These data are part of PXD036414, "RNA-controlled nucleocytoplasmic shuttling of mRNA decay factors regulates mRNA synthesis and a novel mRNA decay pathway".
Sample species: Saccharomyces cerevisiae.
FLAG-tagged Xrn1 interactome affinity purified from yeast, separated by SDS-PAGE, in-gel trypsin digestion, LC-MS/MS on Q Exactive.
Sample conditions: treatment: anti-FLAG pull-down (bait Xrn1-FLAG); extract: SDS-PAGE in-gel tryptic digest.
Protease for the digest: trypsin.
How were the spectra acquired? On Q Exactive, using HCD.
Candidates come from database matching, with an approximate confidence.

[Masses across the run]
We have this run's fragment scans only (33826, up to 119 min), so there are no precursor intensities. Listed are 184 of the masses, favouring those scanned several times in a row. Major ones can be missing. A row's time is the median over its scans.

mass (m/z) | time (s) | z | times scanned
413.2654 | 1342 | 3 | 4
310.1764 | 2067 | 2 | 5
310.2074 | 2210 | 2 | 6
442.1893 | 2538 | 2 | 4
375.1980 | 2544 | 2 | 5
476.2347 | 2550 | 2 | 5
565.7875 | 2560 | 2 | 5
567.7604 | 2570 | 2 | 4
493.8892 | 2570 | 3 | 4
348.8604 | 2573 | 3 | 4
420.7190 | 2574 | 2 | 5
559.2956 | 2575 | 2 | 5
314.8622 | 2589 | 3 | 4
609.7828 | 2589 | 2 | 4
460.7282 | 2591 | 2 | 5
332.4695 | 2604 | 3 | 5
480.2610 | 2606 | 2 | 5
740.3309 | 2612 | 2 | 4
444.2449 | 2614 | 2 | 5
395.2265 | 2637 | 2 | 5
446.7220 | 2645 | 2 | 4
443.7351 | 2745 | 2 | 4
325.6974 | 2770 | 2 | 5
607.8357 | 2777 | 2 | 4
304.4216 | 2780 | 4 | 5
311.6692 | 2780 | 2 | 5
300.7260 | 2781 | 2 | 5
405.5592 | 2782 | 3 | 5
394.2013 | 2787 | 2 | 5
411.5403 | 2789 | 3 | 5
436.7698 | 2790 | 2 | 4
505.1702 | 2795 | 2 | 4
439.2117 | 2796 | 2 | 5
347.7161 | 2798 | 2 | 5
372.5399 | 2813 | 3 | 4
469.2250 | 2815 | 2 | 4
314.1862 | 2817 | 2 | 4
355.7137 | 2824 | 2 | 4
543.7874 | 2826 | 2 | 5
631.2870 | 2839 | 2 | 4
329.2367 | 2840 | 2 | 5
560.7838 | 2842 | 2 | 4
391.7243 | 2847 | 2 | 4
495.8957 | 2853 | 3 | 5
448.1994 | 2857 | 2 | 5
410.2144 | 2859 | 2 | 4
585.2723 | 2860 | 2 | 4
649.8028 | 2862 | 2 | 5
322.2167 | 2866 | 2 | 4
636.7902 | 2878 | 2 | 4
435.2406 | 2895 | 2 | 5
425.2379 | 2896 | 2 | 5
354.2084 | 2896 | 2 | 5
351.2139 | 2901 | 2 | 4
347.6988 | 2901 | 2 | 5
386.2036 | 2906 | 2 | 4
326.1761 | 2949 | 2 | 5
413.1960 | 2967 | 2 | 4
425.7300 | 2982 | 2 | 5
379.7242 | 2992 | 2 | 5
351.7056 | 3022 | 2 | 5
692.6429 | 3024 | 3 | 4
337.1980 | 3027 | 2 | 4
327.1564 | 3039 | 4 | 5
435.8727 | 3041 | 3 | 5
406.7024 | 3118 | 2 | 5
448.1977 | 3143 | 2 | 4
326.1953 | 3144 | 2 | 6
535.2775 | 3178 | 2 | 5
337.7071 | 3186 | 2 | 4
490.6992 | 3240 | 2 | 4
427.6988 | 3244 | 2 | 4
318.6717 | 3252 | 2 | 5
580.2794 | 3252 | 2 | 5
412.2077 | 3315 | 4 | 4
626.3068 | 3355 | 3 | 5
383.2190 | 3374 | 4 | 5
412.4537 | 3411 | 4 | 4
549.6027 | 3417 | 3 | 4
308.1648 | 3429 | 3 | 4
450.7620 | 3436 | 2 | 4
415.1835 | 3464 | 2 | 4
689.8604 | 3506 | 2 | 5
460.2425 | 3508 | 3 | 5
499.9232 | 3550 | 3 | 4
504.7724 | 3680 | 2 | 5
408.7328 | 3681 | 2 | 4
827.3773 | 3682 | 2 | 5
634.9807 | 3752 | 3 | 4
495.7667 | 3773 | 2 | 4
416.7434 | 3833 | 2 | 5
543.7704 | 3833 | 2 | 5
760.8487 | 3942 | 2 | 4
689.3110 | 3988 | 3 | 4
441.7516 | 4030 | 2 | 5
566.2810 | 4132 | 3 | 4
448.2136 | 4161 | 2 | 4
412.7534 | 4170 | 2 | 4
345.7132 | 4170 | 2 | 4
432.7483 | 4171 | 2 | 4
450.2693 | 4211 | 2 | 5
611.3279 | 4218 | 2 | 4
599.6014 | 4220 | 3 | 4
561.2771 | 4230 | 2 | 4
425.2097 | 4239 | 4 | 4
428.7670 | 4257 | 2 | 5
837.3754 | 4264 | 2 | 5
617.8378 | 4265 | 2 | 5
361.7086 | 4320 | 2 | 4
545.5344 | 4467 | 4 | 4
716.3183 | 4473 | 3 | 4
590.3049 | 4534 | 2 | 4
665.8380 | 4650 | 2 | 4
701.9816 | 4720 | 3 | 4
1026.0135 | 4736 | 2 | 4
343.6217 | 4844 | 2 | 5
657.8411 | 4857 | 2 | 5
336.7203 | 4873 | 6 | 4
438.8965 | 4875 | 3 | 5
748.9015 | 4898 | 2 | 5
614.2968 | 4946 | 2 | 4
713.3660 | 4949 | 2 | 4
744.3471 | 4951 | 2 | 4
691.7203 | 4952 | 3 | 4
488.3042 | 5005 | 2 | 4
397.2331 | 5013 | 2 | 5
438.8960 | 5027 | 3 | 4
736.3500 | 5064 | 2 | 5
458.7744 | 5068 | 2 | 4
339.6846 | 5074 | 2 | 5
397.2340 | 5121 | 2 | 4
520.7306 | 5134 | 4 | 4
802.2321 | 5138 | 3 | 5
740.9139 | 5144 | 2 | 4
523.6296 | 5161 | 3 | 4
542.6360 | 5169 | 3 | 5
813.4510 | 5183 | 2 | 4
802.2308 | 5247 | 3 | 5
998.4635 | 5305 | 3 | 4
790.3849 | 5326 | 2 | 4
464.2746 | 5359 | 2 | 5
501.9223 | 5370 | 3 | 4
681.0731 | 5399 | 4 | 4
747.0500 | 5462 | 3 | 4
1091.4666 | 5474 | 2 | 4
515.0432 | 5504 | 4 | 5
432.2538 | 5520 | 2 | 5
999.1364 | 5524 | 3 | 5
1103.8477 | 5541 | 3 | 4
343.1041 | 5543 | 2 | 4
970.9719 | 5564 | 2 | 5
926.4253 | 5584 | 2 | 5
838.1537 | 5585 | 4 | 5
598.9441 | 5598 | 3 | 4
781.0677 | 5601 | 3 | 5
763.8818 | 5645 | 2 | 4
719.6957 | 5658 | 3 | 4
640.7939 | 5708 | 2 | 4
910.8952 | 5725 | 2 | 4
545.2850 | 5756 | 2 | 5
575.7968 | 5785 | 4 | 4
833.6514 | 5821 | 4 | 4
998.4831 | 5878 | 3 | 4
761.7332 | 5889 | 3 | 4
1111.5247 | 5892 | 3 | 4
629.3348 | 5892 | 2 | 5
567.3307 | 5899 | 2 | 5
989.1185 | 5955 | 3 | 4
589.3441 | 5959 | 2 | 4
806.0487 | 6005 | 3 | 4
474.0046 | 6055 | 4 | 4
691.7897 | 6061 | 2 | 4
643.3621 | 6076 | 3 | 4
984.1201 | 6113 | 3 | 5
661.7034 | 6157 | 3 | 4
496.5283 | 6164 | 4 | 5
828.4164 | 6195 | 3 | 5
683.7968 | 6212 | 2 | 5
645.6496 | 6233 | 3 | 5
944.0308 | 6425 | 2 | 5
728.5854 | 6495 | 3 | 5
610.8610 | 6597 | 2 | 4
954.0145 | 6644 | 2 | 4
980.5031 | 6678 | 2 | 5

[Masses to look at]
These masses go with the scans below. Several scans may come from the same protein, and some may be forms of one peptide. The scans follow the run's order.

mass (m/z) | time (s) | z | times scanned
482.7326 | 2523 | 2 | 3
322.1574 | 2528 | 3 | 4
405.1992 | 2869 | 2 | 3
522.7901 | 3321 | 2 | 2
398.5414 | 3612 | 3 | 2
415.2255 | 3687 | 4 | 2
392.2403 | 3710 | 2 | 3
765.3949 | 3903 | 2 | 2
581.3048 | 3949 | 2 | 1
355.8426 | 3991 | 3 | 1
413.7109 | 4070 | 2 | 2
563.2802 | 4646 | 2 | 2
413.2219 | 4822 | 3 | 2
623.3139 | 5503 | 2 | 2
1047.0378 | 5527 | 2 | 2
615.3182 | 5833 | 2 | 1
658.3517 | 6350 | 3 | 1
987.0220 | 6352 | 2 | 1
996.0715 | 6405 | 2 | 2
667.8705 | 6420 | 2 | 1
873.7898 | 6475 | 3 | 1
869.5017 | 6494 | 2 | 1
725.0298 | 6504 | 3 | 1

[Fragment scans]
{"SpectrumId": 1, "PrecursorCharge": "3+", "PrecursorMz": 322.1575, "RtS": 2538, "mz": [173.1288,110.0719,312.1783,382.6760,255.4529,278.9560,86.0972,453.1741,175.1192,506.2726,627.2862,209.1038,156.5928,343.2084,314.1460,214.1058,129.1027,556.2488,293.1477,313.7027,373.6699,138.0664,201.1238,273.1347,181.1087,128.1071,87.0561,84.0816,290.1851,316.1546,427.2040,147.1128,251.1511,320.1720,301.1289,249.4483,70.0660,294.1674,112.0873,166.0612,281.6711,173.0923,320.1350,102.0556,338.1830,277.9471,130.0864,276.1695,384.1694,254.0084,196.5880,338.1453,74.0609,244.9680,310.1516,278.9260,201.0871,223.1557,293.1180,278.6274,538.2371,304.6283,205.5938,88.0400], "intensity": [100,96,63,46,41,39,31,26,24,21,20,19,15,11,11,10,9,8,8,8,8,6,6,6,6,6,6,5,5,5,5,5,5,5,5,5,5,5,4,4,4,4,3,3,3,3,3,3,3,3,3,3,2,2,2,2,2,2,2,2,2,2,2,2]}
Identified fragments:
  175.1192 y1 +R
  312.1783 y2 +H
  156.5928 y2^2+
  427.2040 y3 +D
  214.1058 y3^2+
  556.2488 y4 +E
  278.6274 y4^2+
  627.2862 y5 +A
  314.1460 y5^2+
  382.6760 y6^2+ +H
  255.4529 y6^3+
  293.1477 y7^3+ +I
  201.1238 b2 +SI
  338.1830 b3 +H
  294.1674 y2-H2O
  205.5938 y3-NH3^2+
  538.2371 y4-H2O
  373.6699 y6-H2O^2+
  320.1720 b3-H2O
  173.1288 a2
  316.1546 precursor-H2O^3+
  173.0923 internal-AE-CO
  181.1087 internal-HA-CO
  201.0871 internal-AE
  209.1038 internal-HA
  223.1557 internal-IH-CO
  251.1511 internal-IH
  320.1350 internal-HAE-H2O
  338.1453 internal-HAE
  453.1741 internal-HAED
  86.0972 immonium L/I
  88.0400 immonium D
  102.0556 immonium E
  110.0719 immonium H
  112.0873 immonium R-NH3
ID: SIHAEDHR [0.99]

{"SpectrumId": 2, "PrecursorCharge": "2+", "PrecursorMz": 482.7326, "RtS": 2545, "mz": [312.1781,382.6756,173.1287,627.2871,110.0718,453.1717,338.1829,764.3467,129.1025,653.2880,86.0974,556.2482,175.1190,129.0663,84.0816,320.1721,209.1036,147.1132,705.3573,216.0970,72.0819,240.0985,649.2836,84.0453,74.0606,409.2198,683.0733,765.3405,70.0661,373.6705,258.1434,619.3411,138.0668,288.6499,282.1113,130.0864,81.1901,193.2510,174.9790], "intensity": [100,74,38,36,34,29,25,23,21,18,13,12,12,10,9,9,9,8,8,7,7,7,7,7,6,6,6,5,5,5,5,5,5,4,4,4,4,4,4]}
The same neutral mass as scan 1, in a different charge state and at about the same time. The peaks in common include scan 1's b3, y1, y2, y4, y5 and y6^2+.
Identified fragments:
  175.1190 y1 +R
  312.1781 y2 +H
  556.2482 y4 +ED
  627.2871 y5 +A
  764.3467 y6 +H
  382.6756 y6^2+
  338.1829 b3 +SIH
  409.2198 b4 +A
  653.2880 b6 +ED
  373.6705 y6-H2O^2+
  320.1721 b3-H2O
  173.1287 a2
  209.1036 internal-HA
  453.1717 internal-HAED
  84.0453 immonium E-H2O
  86.0974 immonium L/I
  110.0718 immonium H
ID: SIHAEDHR [0.99]

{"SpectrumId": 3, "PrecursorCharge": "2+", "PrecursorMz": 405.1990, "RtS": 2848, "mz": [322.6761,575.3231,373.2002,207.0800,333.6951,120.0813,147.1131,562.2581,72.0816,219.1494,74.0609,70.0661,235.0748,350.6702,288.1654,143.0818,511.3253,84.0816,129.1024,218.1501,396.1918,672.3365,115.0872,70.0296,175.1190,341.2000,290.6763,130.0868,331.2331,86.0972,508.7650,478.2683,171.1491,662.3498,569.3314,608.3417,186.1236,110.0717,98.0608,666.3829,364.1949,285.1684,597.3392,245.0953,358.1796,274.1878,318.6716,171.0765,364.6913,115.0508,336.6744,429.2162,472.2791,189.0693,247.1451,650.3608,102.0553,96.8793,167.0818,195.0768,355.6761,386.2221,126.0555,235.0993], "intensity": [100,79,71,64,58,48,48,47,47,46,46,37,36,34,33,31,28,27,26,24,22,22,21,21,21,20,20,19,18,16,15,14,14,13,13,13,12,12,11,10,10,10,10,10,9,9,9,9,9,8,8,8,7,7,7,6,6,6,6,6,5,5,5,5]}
Identified fragments:
  147.1131 y1 +K
  218.1501 y2 +A
  331.2331 y3 +I
  478.2683 y4 +M(ox)
  575.3231 y5 +P
  288.1654 y5^2+
  662.3498 y6 +S
  235.0748 b2 +M(ox)S
  129.1024 y1-H2O
  130.0868 y1-NH3
  511.3253 y5-CH4SO
  322.6761 y6-H2O^2+
  171.0765 b2-CH4SO
  207.0800 a2
  373.2002 precursor-CH4SO^2+
  396.1918 precursor-H2O^2+
  358.1796 internal-PM(ox)I
  429.2162 internal-PM(ox)IA
  70.0661 immonium P
  84.0816 immonium K-NH3
  86.0972 immonium L/I
ID: M(ox)SPM(ox)IAK [0.99]

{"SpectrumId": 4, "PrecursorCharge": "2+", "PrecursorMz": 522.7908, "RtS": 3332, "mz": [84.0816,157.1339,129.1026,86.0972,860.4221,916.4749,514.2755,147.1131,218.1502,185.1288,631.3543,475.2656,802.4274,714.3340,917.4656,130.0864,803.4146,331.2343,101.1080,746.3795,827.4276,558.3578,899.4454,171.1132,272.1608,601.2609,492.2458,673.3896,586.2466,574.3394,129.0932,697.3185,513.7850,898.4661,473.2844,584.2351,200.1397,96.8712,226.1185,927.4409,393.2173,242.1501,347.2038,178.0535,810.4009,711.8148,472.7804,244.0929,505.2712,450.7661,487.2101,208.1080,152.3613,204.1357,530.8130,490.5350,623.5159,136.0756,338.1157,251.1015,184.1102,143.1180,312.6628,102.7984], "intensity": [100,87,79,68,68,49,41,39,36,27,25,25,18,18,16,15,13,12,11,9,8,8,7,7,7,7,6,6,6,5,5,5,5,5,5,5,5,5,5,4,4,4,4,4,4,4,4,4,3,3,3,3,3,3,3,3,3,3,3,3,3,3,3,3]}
Identified fragments:
  147.1131 y1 +K
  218.1502 y2 +A
  331.2343 y3 +L
  558.3578 y5 +NL
  673.3896 y6 +D
  802.4274 y7 +E
  916.4749 y8 +N
  487.2101 b4
  601.2609 b5 +N
  827.4276 b7 +LL
  898.4661 b8 +A
  129.1026 y1-H2O
  130.0864 y1-NH3
  200.1397 y2-H2O
  899.4454 y8-NH3
  226.1185 b2-NH3
  584.2351 b5-NH3
  697.3185 b6-NH3
  810.4009 b7-NH3
  101.1080 a1
  513.7850 precursor-H2O^2+
  514.2755 precursor-NH3^2+
  84.0816 immonium K-NH3
  86.0972 immonium L/I
ID: KNEDNLLAK [0.99]

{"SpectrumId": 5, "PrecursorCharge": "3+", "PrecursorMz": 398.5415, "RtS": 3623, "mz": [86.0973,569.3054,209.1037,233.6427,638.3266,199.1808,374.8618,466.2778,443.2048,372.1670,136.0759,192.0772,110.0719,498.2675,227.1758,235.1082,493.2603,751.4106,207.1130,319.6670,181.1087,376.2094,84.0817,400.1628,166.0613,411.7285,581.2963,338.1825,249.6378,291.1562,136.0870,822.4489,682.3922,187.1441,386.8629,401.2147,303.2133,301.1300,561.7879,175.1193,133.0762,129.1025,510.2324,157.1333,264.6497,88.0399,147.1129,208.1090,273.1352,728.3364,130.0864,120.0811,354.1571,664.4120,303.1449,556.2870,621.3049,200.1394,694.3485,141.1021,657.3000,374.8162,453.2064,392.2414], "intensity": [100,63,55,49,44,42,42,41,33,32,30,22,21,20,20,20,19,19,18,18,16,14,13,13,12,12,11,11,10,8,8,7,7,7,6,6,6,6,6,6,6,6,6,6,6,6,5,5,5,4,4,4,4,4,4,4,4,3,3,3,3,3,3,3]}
Identified fragments:
  147.1129 y1 +K
  303.2133 y2 +R
  466.2778 y3 +Y
  233.6427 y3^2+
  291.1562 y4^2+ +D
  638.3266 y5 +G
  319.6670 y5^2+
  751.4106 y6 +L
  376.2094 y6^2+
  822.4489 y7 +A
  411.7285 y7^2+
  493.2603 y8^2+ +Y
  561.7879 y9^2+ +H
  374.8618 y9^3+
  209.1037 b2 +AH
  372.1670 b3 +Y
  443.2048 b4 +A
  556.2870 b5 +L
  728.3364 b7 +GD
  129.1025 y1-H2O
  130.0864 y1-NH3
  621.3049 y5-NH3
  354.1571 b3-H2O
  181.1087 a2
  207.1130 internal-YA-CO
  235.1082 internal-YA
  273.1352 internal-HY-CO
  301.1300 internal-HY
  84.0817 immonium K-NH3
  86.0973 immonium L/I
  88.0399 immonium D
  110.0719 immonium H
  136.0759 immonium Y
ID: AHYALGDYRK [0.99]

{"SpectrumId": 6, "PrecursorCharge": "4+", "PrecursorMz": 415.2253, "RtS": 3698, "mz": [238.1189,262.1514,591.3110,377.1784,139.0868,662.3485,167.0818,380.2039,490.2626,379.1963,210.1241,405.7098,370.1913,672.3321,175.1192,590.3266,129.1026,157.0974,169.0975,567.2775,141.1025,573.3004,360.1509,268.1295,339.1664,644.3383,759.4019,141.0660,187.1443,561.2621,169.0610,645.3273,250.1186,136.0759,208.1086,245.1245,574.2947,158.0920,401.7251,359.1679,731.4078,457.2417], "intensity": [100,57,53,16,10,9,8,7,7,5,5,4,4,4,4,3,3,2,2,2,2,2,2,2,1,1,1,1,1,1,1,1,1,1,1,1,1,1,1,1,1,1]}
Identified fragments:
  175.1192 y1 +R
  561.2621 y4 +EQE
  401.7251 y6^2+ +LK
  158.0920 y1-NH3
  672.3321 y5-NH3
  457.2417 y7-H2O^2+
ID: KILEENELKEQER [0.90]

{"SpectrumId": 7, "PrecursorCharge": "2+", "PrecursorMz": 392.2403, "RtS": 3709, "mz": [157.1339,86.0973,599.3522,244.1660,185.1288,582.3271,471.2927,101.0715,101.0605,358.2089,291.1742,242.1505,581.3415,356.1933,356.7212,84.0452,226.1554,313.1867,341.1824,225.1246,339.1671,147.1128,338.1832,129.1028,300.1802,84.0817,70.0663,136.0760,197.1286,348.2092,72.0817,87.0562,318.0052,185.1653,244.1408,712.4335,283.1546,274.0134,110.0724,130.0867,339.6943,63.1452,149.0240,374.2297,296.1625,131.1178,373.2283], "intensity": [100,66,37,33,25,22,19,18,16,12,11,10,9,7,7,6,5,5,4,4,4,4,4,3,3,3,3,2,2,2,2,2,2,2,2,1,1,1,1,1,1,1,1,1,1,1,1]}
Identified fragments:
  147.1128 y1 +K
  244.1660 y2 +P
  358.2089 y3 +N
  471.2927 y4 +L
  599.3522 y5 +Q
  300.1802 y5^2+
  712.4335 y6 +L
  356.7212 y6^2+
  185.1288 b2 +AL
  313.1867 b3 +Q
  129.1028 y1-H2O
  130.0867 y1-NH3
  226.1554 y2-H2O
  341.1824 y3-NH3
  582.3271 y5-NH3
  348.2092 y6-NH3^2+
  296.1625 b3-NH3
  157.1339 a2
  242.1505 internal-LQ
  356.1933 internal-QLN
  70.0663 immonium P
  84.0452 immonium Q-NH3
  84.0817 immonium K-NH3
  86.0973 immonium L/I
  87.0562 immonium N
  101.0715 immonium Q
ID: ALQLNPK [0.99]

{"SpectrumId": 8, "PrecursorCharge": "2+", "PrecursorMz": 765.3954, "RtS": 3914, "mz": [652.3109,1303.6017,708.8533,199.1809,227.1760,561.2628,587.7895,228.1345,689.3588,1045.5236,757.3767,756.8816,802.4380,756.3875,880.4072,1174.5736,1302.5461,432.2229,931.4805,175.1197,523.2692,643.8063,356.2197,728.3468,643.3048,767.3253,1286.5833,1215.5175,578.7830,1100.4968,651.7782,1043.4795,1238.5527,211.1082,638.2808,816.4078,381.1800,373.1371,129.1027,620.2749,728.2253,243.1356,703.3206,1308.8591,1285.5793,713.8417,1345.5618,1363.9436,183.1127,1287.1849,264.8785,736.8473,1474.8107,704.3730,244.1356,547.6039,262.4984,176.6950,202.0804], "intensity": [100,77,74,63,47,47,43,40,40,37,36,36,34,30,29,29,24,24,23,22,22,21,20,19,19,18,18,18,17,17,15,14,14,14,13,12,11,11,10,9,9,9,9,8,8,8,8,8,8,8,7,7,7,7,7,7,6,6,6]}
Identified fragments:
  175.1197 y1 +R
  432.2229 y3 +QE
  561.2628 y4 +E
  689.3588 y5 +K
  802.4380 y6 +L
  931.4805 y7 +E
  1045.5236 y8 +N
  523.2692 y8^2+
  1174.5736 y9 +E
  587.7895 y9^2+
  1303.6017 y10 +E
  652.3109 y10^2+
  708.8533 y11^2+ +L
  227.1760 b2 +IL
  356.2197 b3 +E
  728.3468 b6 +ENE
  578.7830 y9-H2O^2+
  1286.5833 y10-NH3
  643.3048 y10-H2O^2+
  199.1809 a2
  756.3875 precursor-H2O^2+
  756.8816 precursor-NH3^2+
  243.1356 internal-LE
  373.1371 internal-EEN
  643.8063 y10-H2O^2+ 13C
  757.3767 precursor-NH3^2+ 13C
ID: ILEENELKEQER [0.99]

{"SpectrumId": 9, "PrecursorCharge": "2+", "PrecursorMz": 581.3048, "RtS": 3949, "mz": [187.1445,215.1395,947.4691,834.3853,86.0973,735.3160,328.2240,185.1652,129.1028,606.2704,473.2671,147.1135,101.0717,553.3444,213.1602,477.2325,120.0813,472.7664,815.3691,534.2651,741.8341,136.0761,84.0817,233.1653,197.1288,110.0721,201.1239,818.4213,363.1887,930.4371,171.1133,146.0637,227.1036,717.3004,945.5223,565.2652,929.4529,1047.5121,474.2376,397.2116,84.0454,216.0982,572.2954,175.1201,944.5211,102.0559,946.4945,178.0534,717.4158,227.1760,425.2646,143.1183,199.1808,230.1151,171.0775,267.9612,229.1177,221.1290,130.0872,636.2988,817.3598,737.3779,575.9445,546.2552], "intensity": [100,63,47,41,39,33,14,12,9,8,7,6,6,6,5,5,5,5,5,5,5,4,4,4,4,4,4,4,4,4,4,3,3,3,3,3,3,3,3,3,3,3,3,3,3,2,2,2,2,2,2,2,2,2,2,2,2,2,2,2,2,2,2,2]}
Identified fragments:
  147.1135 y1 +K
  363.1887 y3 +SE
  477.2325 y4 +N
  606.2704 y5 +E
  735.3160 y6 +E
  834.3853 y7 +V
  947.4691 y8 +L
  474.2376 y8^2+
  215.1395 b2 +TL
  328.2240 b3 +L
  129.1028 y1-H2O
  130.0872 y1-NH3
  717.3004 y6-H2O
  817.3598 y7-NH3
  929.4529 y8-H2O
  930.4371 y8-NH3
  197.1288 b2-H2O
  187.1445 a2
  572.2954 precursor-H2O^2+
  185.1652 internal-LV-CO
  199.1808 internal-LL-CO
  201.1239 internal-VE-CO
  213.1602 internal-LV
  227.1760 internal-LL
  229.1177 internal-VE
  84.0454 immonium E-H2O
  84.0817 immonium K-NH3
  86.0973 immonium L/I
  102.0559 immonium E
ID: TLLVEENSEK [0.99]

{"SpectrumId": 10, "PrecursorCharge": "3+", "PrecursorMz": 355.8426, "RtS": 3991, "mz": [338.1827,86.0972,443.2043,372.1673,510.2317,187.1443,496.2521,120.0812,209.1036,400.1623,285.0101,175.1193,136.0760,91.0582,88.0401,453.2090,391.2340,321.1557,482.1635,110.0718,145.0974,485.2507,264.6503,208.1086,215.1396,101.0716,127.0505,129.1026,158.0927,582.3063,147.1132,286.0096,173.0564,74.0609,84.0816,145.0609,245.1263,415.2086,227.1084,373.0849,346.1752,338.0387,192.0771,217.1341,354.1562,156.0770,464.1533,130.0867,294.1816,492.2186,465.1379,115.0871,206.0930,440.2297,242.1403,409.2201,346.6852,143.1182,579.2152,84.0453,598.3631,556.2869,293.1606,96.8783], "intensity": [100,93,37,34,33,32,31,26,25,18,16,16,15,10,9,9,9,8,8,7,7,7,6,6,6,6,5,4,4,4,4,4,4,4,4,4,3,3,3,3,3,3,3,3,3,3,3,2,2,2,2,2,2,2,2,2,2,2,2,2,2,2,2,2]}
Compared with scan 5, the neutral mass is about 128.10 Da lighter. The peaks in common include scan 5's b2, b3, b4 and b5. Moved by the same mass, divided by the ion's charge: that scan's y2 to 175.1193 (y1 here), y3 to 338.1827 (y2 here), y4^2+ to 227.1084 (y3^2+ here), y5 to 510.2317 (y4 here).
Identified fragments:
  175.1193 y1 +R
  338.1827 y2 +Y
  453.2090 y3 +D
  227.1084 y3^2+
  510.2317 y4 +G
  209.1036 b2 +AH
  372.1673 b3 +Y
  443.2043 b4 +A
  556.2869 b5 +L
  158.0927 y1-NH3
  321.1557 y2-NH3
  492.2186 y4-H2O
  354.1562 b3-H2O
  415.2086 a4
  145.0609 internal-GD-CO
  173.0564 internal-GD
  485.2507 internal-HYAL
  86.0972 immonium L/I
  88.0401 immonium D
  110.0718 immonium H
  136.0760 immonium Y
ID: AHYALGDYR [0.99]

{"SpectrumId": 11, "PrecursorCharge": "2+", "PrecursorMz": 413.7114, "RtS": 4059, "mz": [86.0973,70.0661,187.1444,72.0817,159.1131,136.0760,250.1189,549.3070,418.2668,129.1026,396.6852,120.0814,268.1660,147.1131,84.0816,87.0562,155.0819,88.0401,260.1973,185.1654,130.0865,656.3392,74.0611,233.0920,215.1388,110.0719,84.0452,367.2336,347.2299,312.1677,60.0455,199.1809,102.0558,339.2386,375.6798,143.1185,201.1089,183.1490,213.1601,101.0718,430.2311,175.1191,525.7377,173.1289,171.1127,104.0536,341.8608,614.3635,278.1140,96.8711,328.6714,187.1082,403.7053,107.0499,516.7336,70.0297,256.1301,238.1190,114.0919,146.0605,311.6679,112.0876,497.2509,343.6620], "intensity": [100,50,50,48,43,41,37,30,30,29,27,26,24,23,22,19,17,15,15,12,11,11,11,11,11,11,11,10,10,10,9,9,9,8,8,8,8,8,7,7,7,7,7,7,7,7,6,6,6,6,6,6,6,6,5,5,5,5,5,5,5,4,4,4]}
Identified fragments:
  147.1131 y1 +K
  260.1973 y2 +L
  347.2299 y3 +S
  418.2668 y4 +A
  549.3070 y5 +M
  278.1140 b2 +NY
  129.1026 y1-H2O
  130.0865 y1-NH3
  87.0562 a1
  250.1189 a2
  60.0455 immonium S
  84.0816 immonium K-NH3
  86.0973 immonium L/I
  104.0536 immonium M
  136.0760 immonium Y
ID: NYMASLK [0.99]

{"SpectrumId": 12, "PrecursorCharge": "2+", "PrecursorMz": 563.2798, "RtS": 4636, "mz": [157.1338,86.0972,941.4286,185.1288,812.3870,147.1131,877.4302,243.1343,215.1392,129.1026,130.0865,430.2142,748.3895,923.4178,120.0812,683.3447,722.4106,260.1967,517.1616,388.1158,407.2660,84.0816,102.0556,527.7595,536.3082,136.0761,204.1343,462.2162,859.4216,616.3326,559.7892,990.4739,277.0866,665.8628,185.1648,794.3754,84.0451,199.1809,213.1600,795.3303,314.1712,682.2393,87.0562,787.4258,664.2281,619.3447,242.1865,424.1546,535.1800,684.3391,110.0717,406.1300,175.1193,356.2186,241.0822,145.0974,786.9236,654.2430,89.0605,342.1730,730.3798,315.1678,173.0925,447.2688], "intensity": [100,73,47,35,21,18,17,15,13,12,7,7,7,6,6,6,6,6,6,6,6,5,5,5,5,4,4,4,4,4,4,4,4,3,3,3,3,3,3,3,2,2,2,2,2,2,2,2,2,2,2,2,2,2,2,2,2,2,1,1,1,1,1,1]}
Identified fragments:
  147.1131 y1 +K
  260.1967 y2 +I
  407.2660 y3 +F
  536.3082 y4 +E
  683.3447 y5 +M(ox)
  342.1730 y5^2+
  812.3870 y6 +E
  941.4286 y7 +E
  527.7595 y8^2+ +L
  185.1288 b2 +AL
  314.1712 b3 +E
  129.1026 y1-H2O
  130.0865 y1-NH3
  242.1865 y2-H2O
  619.3447 y5-CH4SO
  748.3895 y6-CH4SO
  794.3754 y6-H2O
  877.4302 y7-CH4SO
  923.4178 y7-H2O
  462.2162 y7-H2O^2+
  157.1338 a2
  215.1392 internal-LE-CO
  243.1343 internal-LE
  277.0866 internal-EM(ox)
  388.1158 internal-EEM(ox)-H2O
  406.1300 internal-EEM(ox)
  424.1546 internal-M(ox)EF
  84.0451 immonium E-H2O
  84.0816 immonium K-NH3
  86.0972 immonium L/I
  102.0556 immonium E
  120.0812 immonium F
ID: ALEEM(ox)EFIK [0.99]

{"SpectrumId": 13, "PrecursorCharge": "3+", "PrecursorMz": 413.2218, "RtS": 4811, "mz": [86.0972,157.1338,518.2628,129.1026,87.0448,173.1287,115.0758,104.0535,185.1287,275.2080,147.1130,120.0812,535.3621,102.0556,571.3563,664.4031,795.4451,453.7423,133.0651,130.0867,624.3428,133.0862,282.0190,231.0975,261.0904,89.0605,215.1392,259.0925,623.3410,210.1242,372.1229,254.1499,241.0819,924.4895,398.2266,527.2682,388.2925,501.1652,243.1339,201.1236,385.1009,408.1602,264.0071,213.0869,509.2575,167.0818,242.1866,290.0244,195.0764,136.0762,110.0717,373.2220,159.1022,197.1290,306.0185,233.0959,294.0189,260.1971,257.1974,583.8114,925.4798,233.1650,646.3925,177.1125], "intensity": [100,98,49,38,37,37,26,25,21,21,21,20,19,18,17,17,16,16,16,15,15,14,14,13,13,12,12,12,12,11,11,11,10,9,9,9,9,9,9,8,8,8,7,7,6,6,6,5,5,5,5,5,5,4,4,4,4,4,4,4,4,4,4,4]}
Against scan 12, this peptide measures about 112.10 Da heavier. Recurring here: that scan's b2 and y1. Moved by the same mass, divided by the ion's charge: that scan's y5 to 795.4451 (y6 here), y5^2+ to 398.2266 (y6^2+ here), y6 to 924.4895 (y7 here), y8^2+ to 583.8114 (y9^2+ here).
Identified fragments:
  147.1130 y1 +K
  275.2080 y2 +K
  388.2925 y3 +I
  535.3621 y4 +F
  664.4031 y5 +E
  795.4451 y6 +M
  398.2266 y6^2+
  924.4895 y7 +E
  527.2682 y8^2+ +E
  583.8114 y9^2+ +L
  185.1287 b2 +AL
  129.1026 y1-H2O
  130.0867 y1-NH3
  257.1974 y2-H2O
  646.3925 y5-H2O
  453.7423 y7-H2O^2+
  518.2628 y8-H2O^2+
  157.1338 a2
  215.1392 internal-LE-CO
  231.0975 internal-EE-CO
  233.0959 internal-EM-CO
  241.0819 internal-EE-H2O
  242.1866 internal-IK
  243.1339 internal-LE
  259.0925 internal-EE
  261.0904 internal-EM
  408.1602 internal-MEF
  86.0972 immonium L/I
  102.0556 immonium E
  104.0535 immonium M
  120.0812 immonium F
ID: ALEEMEFIKK [0.99]

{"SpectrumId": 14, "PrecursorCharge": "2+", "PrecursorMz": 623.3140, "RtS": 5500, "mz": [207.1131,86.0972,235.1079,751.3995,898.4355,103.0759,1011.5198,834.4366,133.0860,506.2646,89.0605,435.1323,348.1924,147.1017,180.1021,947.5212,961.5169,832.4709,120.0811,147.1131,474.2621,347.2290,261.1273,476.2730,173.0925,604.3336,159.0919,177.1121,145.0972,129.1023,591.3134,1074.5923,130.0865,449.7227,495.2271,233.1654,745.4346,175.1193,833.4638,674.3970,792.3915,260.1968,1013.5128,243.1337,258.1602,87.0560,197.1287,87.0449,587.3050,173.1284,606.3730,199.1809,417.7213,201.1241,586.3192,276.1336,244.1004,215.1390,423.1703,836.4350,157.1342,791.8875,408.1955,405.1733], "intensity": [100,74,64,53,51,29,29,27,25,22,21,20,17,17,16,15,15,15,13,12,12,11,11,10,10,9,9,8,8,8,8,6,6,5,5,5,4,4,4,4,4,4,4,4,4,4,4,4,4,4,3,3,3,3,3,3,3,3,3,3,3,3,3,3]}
Identified fragments:
  147.1131 y1 +K
  260.1968 y2 +L
  347.2290 y3 +S
  476.2730 y4 +E
  604.3336 y5 +Q
  751.3995 y6 +F
  898.4355 y7 +M(ox)
  449.7227 y7^2+
  1011.5198 y8 +I
  506.2646 y8^2+
  235.1079 b2 +SF
  348.1924 b3 +I
  495.2271 b4 +M(ox)
  129.1023 y1-H2O
  130.0865 y1-NH3
  586.3192 y5-H2O
  587.3050 y5-NH3
  834.4366 y7-CH4SO
  417.7213 y7-CH4SO^2+
  947.5212 y8-CH4SO
  474.2621 y8-CH4SO^2+
  207.1131 a2
  591.3134 precursor-CH4SO^2+
  173.1284 internal-SL-CO
  201.1241 internal-SL
  261.1273 internal-IM(ox)
  276.1336 internal-FQ
  408.1955 internal-FIM(ox)
  423.1703 internal-M(ox)FQ
  86.0972 immonium L/I
  120.0811 immonium F
ID: SFIM(ox)FQESLK [0.99]

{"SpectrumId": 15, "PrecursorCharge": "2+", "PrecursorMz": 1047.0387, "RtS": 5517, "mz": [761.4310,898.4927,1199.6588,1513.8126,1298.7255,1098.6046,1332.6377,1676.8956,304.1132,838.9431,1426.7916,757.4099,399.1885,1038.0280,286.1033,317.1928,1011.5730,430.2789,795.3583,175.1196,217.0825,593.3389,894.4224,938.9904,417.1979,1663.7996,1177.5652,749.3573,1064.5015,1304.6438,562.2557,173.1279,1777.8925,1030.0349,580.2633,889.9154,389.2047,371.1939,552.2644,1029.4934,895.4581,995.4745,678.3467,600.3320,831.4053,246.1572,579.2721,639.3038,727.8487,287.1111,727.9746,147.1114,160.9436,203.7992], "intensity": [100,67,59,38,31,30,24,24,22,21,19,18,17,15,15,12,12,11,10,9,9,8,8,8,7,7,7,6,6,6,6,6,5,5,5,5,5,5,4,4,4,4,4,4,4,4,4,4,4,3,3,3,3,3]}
Identified fragments:
  175.1196 y1 +R
  246.1572 y2 +A
  317.1928 y3 +A
  430.2789 y4 +I
  593.3389 y5 +Y
  761.4310 y7 +PA
  898.4927 y8 +H
  1011.5730 y9 +L
  1098.6046 y10 +S
  1199.6588 y11 +T
  600.3320 y11^2+
  1298.7255 y12 +V
  1426.7916 y13 +Q
  1513.8126 y14 +S
  757.4099 y14^2+
  1676.8956 y15 +Y
  838.9431 y15^2+
  938.9904 y17^2+ +SI
  217.0825 b2 +SE
  304.1132 b3 +S
  417.1979 b4 +I
  580.2633 b5 +Y
  795.3583 b7 +SQ
  894.4224 b8 +V
  995.4745 b9 +T
  1332.6377 b12 +SLH
  1663.7996 b15 +PAY
  286.1033 b3-H2O
  399.1885 b4-H2O
  562.2557 b5-H2O
  1064.5015 b10-H2O
  1177.5652 b11-H2O
  389.2047 a4
  552.2644 a5
  1304.6438 a12
  1038.0280 precursor-H2O^2+
ID: SESIYSQVTSLHPAYIAAR [0.99]

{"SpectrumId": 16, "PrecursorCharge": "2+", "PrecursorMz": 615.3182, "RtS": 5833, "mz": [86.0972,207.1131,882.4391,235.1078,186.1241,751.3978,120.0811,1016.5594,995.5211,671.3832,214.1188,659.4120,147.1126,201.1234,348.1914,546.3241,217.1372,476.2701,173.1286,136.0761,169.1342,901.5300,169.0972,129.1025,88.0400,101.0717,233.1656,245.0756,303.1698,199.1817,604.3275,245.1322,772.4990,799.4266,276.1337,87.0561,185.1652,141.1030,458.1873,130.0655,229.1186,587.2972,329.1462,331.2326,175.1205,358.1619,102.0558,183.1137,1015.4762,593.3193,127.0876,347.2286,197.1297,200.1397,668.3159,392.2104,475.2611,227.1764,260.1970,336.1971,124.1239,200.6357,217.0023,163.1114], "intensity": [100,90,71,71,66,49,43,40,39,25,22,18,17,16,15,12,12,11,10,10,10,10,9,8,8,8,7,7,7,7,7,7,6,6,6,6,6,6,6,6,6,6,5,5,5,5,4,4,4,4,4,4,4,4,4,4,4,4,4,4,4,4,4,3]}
Relative to scan 14, the neutral mass is about 15.99 Da lighter. Shared peaks include that scan's b2, b3, y1, y2, y3, y4, y5 and y6. Shifted by that mass: scan 14's y7 to 882.4391, y8 to 995.5211.
Identified fragments:
  147.1126 y1 +K
  260.1970 y2 +L
  347.2286 y3 +S
  476.2701 y4 +E
  604.3275 y5 +Q
  751.3978 y6 +F
  882.4391 y7 +M
  995.5211 y8 +I
  235.1078 b2 +SF
  348.1914 b3 +I
  129.1025 y1-H2O
  587.2972 y5-NH3
  207.1131 a2
  173.1286 internal-SL-CO
  183.1137 internal-SL-H2O
  201.1234 internal-SL
  217.1372 internal-IM-CO
  245.1322 internal-IM
  276.1337 internal-FQ
  86.0972 immonium L/I
  101.0717 immonium Q
  102.0558 immonium E
  120.0811 immonium F
ID: SFIMFQESLK [0.99]
Likely co-fragmented peptide: NVDEIISQIAK, 2+, precursor 615.34. Ions: b2 214.1188, b3 329.1462, y3 331.2326, b4 458.1873, y5 546.3241, y6 659.4120, y8 901.5300, y9 1016.5594

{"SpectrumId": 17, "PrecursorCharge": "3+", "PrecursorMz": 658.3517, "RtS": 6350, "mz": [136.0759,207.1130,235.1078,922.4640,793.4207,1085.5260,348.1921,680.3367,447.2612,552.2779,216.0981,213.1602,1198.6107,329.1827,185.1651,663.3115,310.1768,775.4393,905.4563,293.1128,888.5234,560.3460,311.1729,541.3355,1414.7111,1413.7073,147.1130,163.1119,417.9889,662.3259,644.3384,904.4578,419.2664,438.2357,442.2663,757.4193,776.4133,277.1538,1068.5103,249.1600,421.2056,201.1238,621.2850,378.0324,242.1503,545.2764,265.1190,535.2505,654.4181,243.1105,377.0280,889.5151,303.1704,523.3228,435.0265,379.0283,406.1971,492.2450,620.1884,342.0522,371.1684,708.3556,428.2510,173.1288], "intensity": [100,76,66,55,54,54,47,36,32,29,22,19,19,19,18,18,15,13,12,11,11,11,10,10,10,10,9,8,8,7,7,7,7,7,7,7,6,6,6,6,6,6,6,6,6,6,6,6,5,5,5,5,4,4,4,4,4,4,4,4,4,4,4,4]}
Identified fragments:
  147.1130 y1 +K
  310.1768 y2 +Y
  438.2357 y3 +Q
  552.2779 y4 +N
  680.3367 y5 +Q
  793.4207 y6 +L
  922.4640 y7 +E
  1085.5260 y8 +Y
  1198.6107 y9 +L
  1413.7073 y11 +SQ
  235.1078 b2 +AY
  348.1921 b3 +L
  447.2612 b4 +V
  560.3460 b5 +I
  775.4393 b7 +SQ
  888.5234 b8 +L
  421.2056 y3-NH3
  535.2505 y4-NH3
  663.3115 y5-NH3
  904.4578 y7-H2O
  1068.5103 y8-NH3
  757.4193 b7-H2O
  207.1130 a2
  419.2664 a4
  173.1288 internal-IS-CO
  185.1651 internal-LV-CO
  201.1238 internal-IS
  213.1602 internal-LV
  216.0981 internal-SQ
  242.1503 internal-QL
  243.1105 internal-QN
  249.1600 internal-YL-CO
  265.1190 internal-YE-CO
  277.1538 internal-YL
  293.1128 internal-YE
  311.1729 internal-ISQ-H2O
  329.1827 internal-ISQ
  371.1684 internal-QNQ
  406.1971 internal-LYE
  428.2510 internal-VISQ
  442.2663 internal-ISQL
  492.2450 internal-SQLY
  136.0759 immonium Y
  1414.7111 y11 13C
ID: AYLVISQLYELQNQYK [0.99]

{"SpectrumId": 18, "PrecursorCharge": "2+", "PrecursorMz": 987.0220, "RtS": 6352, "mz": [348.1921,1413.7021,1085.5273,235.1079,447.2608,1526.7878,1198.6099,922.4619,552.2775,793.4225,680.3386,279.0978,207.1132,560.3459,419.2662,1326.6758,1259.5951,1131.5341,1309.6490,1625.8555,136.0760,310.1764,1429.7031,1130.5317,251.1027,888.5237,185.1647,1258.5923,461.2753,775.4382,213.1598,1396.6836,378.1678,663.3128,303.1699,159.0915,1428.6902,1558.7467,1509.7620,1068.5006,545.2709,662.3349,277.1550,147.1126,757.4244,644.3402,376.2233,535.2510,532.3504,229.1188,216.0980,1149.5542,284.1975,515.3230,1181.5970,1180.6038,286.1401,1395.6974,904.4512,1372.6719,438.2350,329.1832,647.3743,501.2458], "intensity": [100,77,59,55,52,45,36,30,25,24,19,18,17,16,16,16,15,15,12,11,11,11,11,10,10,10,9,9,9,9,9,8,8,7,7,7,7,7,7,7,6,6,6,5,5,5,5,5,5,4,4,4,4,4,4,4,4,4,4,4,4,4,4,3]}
Same neutral mass as scan 17, at another charge and at about the same time. The peaks in common include scan 17's y3, y4, y5, y6, y7, y8, y9 and y11.
Identified fragments:
  147.1126 y1 +K
  310.1764 y2 +Y
  438.2350 y3 +Q
  552.2775 y4 +N
  680.3386 y5 +Q
  793.4225 y6 +L
  922.4619 y7 +E
  1085.5273 y8 +Y
  1198.6099 y9 +L
  1326.6758 y10 +Q
  1413.7021 y11 +S
  1526.7878 y12 +I
  1625.8555 y13 +V
  235.1079 b2 +AY
  348.1921 b3 +L
  447.2608 b4 +V
  560.3459 b5 +I
  647.3743 b6 +S
  775.4382 b7 +Q
  888.5237 b8 +L
  535.2510 y4-NH3
  663.3128 y5-NH3
  904.4512 y7-H2O
  1068.5006 y8-NH3
  1309.6490 y10-NH3
  1395.6974 y11-H2O
  1396.6836 y11-NH3
  1509.7620 y12-NH3
  757.4244 b7-H2O
  207.1132 a2
  419.2662 a4
  532.3504 a5
  185.1647 internal-LV-CO
  213.1598 internal-LV
  216.0980 internal-SQ
  277.1550 internal-YL
  329.1832 internal-ISQ
  376.2233 internal-YLV
  136.0760 immonium Y
ID: AYLVISQLYELQNQYK [0.99]

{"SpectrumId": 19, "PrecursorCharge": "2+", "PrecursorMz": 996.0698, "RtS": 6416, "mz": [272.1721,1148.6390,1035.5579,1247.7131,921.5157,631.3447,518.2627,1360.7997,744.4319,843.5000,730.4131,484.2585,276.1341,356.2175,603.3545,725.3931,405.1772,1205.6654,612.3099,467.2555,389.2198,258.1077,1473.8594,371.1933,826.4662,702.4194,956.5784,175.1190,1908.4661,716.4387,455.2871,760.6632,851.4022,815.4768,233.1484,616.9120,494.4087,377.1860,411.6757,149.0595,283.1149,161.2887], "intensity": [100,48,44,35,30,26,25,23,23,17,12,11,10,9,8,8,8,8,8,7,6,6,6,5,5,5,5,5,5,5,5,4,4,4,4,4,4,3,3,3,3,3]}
Identified fragments:
  175.1190 y1 +R
  272.1721 y2 +P
  484.2585 y4 +PD
  612.3099 y5 +Q
  725.3931 y6 +L
  921.5157 y8 +PV
  1035.5579 y9 +N
  1148.6390 y10 +I
  1247.7131 y11 +V
  1360.7997 y12 +L
  1473.8594 y13 +L
  389.2198 b3 +IFQ
  518.2627 b4 +E
  631.3447 b5 +L
  744.4319 b6 +L
  843.5000 b7 +V
  956.5784 b8 +I
  826.4662 b7-NH3
  603.3545 a5
  716.4387 a6
  258.1077 internal-QE
  276.1341 internal-FQ
  356.2175 internal-ELL
  371.1933 internal-QEL
  405.1772 internal-FQE
  455.2871 internal-ELLV
ID: IFQELLVINPVLQPDPR [0.99]

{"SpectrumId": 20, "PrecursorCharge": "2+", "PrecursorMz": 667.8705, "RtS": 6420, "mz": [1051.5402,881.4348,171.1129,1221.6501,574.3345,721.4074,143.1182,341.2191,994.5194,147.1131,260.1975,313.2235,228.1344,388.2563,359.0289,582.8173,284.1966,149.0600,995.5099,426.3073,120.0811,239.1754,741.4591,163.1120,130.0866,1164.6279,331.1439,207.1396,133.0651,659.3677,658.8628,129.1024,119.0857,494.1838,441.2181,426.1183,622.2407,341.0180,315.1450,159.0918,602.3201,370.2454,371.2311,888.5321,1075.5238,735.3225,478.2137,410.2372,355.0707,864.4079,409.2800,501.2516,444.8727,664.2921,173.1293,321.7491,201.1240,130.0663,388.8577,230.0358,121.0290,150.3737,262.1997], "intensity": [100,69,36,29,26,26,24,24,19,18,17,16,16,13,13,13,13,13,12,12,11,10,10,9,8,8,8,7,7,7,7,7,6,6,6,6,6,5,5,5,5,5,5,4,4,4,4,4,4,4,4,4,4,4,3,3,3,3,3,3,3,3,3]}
Identified fragments:
  147.1131 y1 +K
  260.1975 y2 +L
  388.2563 y3 +Q
  574.3345 y4 +W
  721.4074 y5 +F
  881.4348 y6 +C(cam)
  441.2181 y6^2+
  994.5194 y7 +L
  1051.5402 y8 +G
  1164.6279 y9 +I
  582.8173 y9^2+
  1221.6501 y10 +G
  171.1129 b2 +IG
  284.1966 b3 +I
  341.2191 b4 +G
  129.1024 y1-H2O
  130.0866 y1-NH3
  370.2454 y3-H2O
  371.2311 y3-NH3
  864.4079 y6-NH3
  143.1182 a2
  313.2235 a4
  658.8628 precursor-H2O^2+
  228.1344 internal-GIG
  315.1450 internal-WQ
  331.1439 internal-GLC(cam)
  478.2137 internal-GLC(cam)F
  494.1838 internal-C(cam)FW
  622.2407 internal-C(cam)FWQ
  120.0811 immonium F
  159.0918 immonium W
  659.3677 precursor-H2O^2+ 13C
ID: IGIGLC(cam)FWQLK [0.99]

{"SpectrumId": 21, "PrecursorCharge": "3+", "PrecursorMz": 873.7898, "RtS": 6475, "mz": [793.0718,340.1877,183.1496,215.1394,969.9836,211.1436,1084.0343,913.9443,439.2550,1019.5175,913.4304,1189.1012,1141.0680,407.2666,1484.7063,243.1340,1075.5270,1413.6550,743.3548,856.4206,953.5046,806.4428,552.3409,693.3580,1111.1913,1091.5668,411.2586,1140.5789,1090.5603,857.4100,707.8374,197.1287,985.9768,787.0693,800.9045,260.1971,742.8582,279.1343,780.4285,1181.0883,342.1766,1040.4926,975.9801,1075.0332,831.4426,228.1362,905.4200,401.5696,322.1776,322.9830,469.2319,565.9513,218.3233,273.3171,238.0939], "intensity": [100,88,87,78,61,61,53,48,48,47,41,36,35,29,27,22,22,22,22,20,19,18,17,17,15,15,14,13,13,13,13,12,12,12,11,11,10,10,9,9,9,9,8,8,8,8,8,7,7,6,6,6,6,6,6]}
Identified fragments:
  260.1971 y2 +IK
  407.2666 y3 +F
  693.3580 y6 +NGD
  806.4428 y7 +I
  953.5046 y8 +F
  1090.5603 y9 +H
  1413.6550 y11 +C(cam)Y
  1484.7063 y12 +A
  742.8582 y12^2+
  856.4206 y14^2+ +NL
  913.4304 y15^2+ +N
  969.9836 y16^2+ +L
  1019.5175 y17^2+ +V
  1084.0343 y18^2+ +E
  1140.5789 y19^2+ +L
  1189.1012 y20^2+ +P
  793.0718 y20^3+
  243.1340 b2 +EI
  340.1877 b3 +P
  1075.0332 y18-H2O^2+
  1075.5270 y18-NH3^2+
  322.1776 b3-H2O
  215.1394 a2
  183.1496 internal-IP-CO
  211.1436 internal-IP
  228.1362 internal-LN
  342.1766 internal-LNN
  439.2550 internal-PLEV
  552.3409 internal-PLEVL
  1091.5668 y9 13C
ID: EIPLEVLNNLAC(cam)YHFINGDFIK [0.90]

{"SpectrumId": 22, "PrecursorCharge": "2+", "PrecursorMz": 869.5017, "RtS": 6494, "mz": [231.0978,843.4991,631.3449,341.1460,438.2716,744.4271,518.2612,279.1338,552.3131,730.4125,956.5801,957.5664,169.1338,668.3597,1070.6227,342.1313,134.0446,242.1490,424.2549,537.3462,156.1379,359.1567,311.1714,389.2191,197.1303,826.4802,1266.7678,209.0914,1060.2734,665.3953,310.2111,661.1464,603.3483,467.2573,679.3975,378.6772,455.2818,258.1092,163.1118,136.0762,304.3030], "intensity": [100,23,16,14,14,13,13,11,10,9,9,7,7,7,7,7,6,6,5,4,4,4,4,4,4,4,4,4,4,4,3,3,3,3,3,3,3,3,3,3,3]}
Compared with scan 19, this peptide measures about 253.14 Da lighter. Shared peaks include scan 19's b3, b4, b5, b6, b7 and b8.
Identified fragments:
  134.0446 y1 +D
  231.0978 y2 +P
  359.1567 y3 +Q
  668.3597 y6 +PVL
  389.2191 b3 +IFQ
  518.2612 b4 +E
  631.3449 b5 +L
  744.4271 b6 +L
  843.4991 b7 +V
  956.5801 b8 +I
  1070.6227 b9 +N
  341.1460 y3-H2O
  342.1313 y3-NH3
  826.4802 b7-NH3
  603.3483 a5
  169.1338 internal-PV-CO
  197.1303 internal-PV
  242.1490 internal-LQ
  258.1092 internal-QE
  310.2111 internal-PVL
  311.1714 internal-NPV
  424.2549 internal-VINP
  438.2716 internal-PVLQ
ID: IFQELLVINPVLQPD [0.90]

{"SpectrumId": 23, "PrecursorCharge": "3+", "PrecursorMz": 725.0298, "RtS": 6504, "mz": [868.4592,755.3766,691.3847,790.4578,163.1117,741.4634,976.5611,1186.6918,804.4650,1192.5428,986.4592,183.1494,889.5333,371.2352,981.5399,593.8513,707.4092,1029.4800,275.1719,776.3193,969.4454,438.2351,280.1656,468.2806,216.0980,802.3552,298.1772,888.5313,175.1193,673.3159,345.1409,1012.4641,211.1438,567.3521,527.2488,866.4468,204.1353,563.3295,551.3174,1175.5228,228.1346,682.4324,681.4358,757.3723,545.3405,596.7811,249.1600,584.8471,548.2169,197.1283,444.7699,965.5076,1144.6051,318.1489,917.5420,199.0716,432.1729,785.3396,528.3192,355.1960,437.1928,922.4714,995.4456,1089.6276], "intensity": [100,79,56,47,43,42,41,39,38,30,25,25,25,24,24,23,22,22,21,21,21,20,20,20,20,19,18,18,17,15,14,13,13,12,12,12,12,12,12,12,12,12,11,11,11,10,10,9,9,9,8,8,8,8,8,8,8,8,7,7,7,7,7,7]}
Identified fragments:
  204.1353 y2 +GK
  275.1719 y3 +A
  438.2351 y4 +Y
  551.3174 y5 +L
  755.3766 y7 +GM(ox)
  868.4592 y8 +L
  981.5399 y9 +I
  1144.6051 y10 +Y
  216.0980 b2 +TN
  345.1409 b3 +E
  432.1729 b4 +S
  673.3159 b6 +LQ
  802.3552 b7 +E
  1029.4800 b9 +LN
  1192.5428 b10 +Y
  804.4650 y8-CH4SO
  917.5420 y9-CH4SO
  199.0716 b2-NH3
  527.2488 b5-H2O
  1012.4641 b9-NH3
  1175.5228 b10-NH3
  318.1489 internal-LGM(ox)
ID: TNESLQELNYILGM(ox)LYAGK [0.90]

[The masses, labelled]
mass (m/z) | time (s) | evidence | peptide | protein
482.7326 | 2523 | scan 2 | SIHAEDHR | CTR9
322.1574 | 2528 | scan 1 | SIHAEDHR | CTR9
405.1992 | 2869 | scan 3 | M(ox)SPM(ox)IAK | CTR9
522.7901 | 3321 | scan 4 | KNEDNLLAK | CTR9
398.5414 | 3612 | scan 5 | AHYALGDYRK | CTR9
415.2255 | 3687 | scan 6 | KILEENELKEQER | a variant or close relative of CTR9
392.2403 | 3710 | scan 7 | ALQLNPK | CTR9
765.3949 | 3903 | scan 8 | ILEENELKEQER | a variant or close relative of CTR9
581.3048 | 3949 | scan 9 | TLLVEENSEK | CTR9
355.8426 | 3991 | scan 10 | AHYALGDYR | CTR9
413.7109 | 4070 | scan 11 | NYMASLK | CTR9
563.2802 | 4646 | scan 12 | ALEEM(ox)EFIK | CTR9
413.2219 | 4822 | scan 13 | ALEEMEFIKK | CTR9
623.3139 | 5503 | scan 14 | SFIM(ox)FQESLK | CTR9
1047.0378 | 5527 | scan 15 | SESIYSQVTSLHPAYIAAR | CTR9
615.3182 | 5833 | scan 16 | SFIMFQESLK | CTR9
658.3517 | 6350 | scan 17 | AYLVISQLYELQNQYK | CTR9
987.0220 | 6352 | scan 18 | AYLVISQLYELQNQYK | CTR9
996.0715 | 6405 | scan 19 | IFQELLVINPVLQPDPR | CTR9
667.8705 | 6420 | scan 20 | IGIGLC(cam)FWQLK | CTR9
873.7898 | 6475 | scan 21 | EIPLEVLNNLAC(cam)YHFINGDFIK | CTR9
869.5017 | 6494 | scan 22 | IFQELLVINPVLQPD | CTR9
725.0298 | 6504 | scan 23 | TNESLQELNYILGM(ox)LYAGK | CTR9

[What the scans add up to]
- Scans 1, 2, 3, 4, 5, 6, 7, 8, 9, 10, 11, 12, 13, 14, 15, 16, 17, 18, 19, 20, 21, 22 and 23: 20 peptides of RNA polymerase-associated protein CTR9 (CTR9, P89105) or of its close relatives.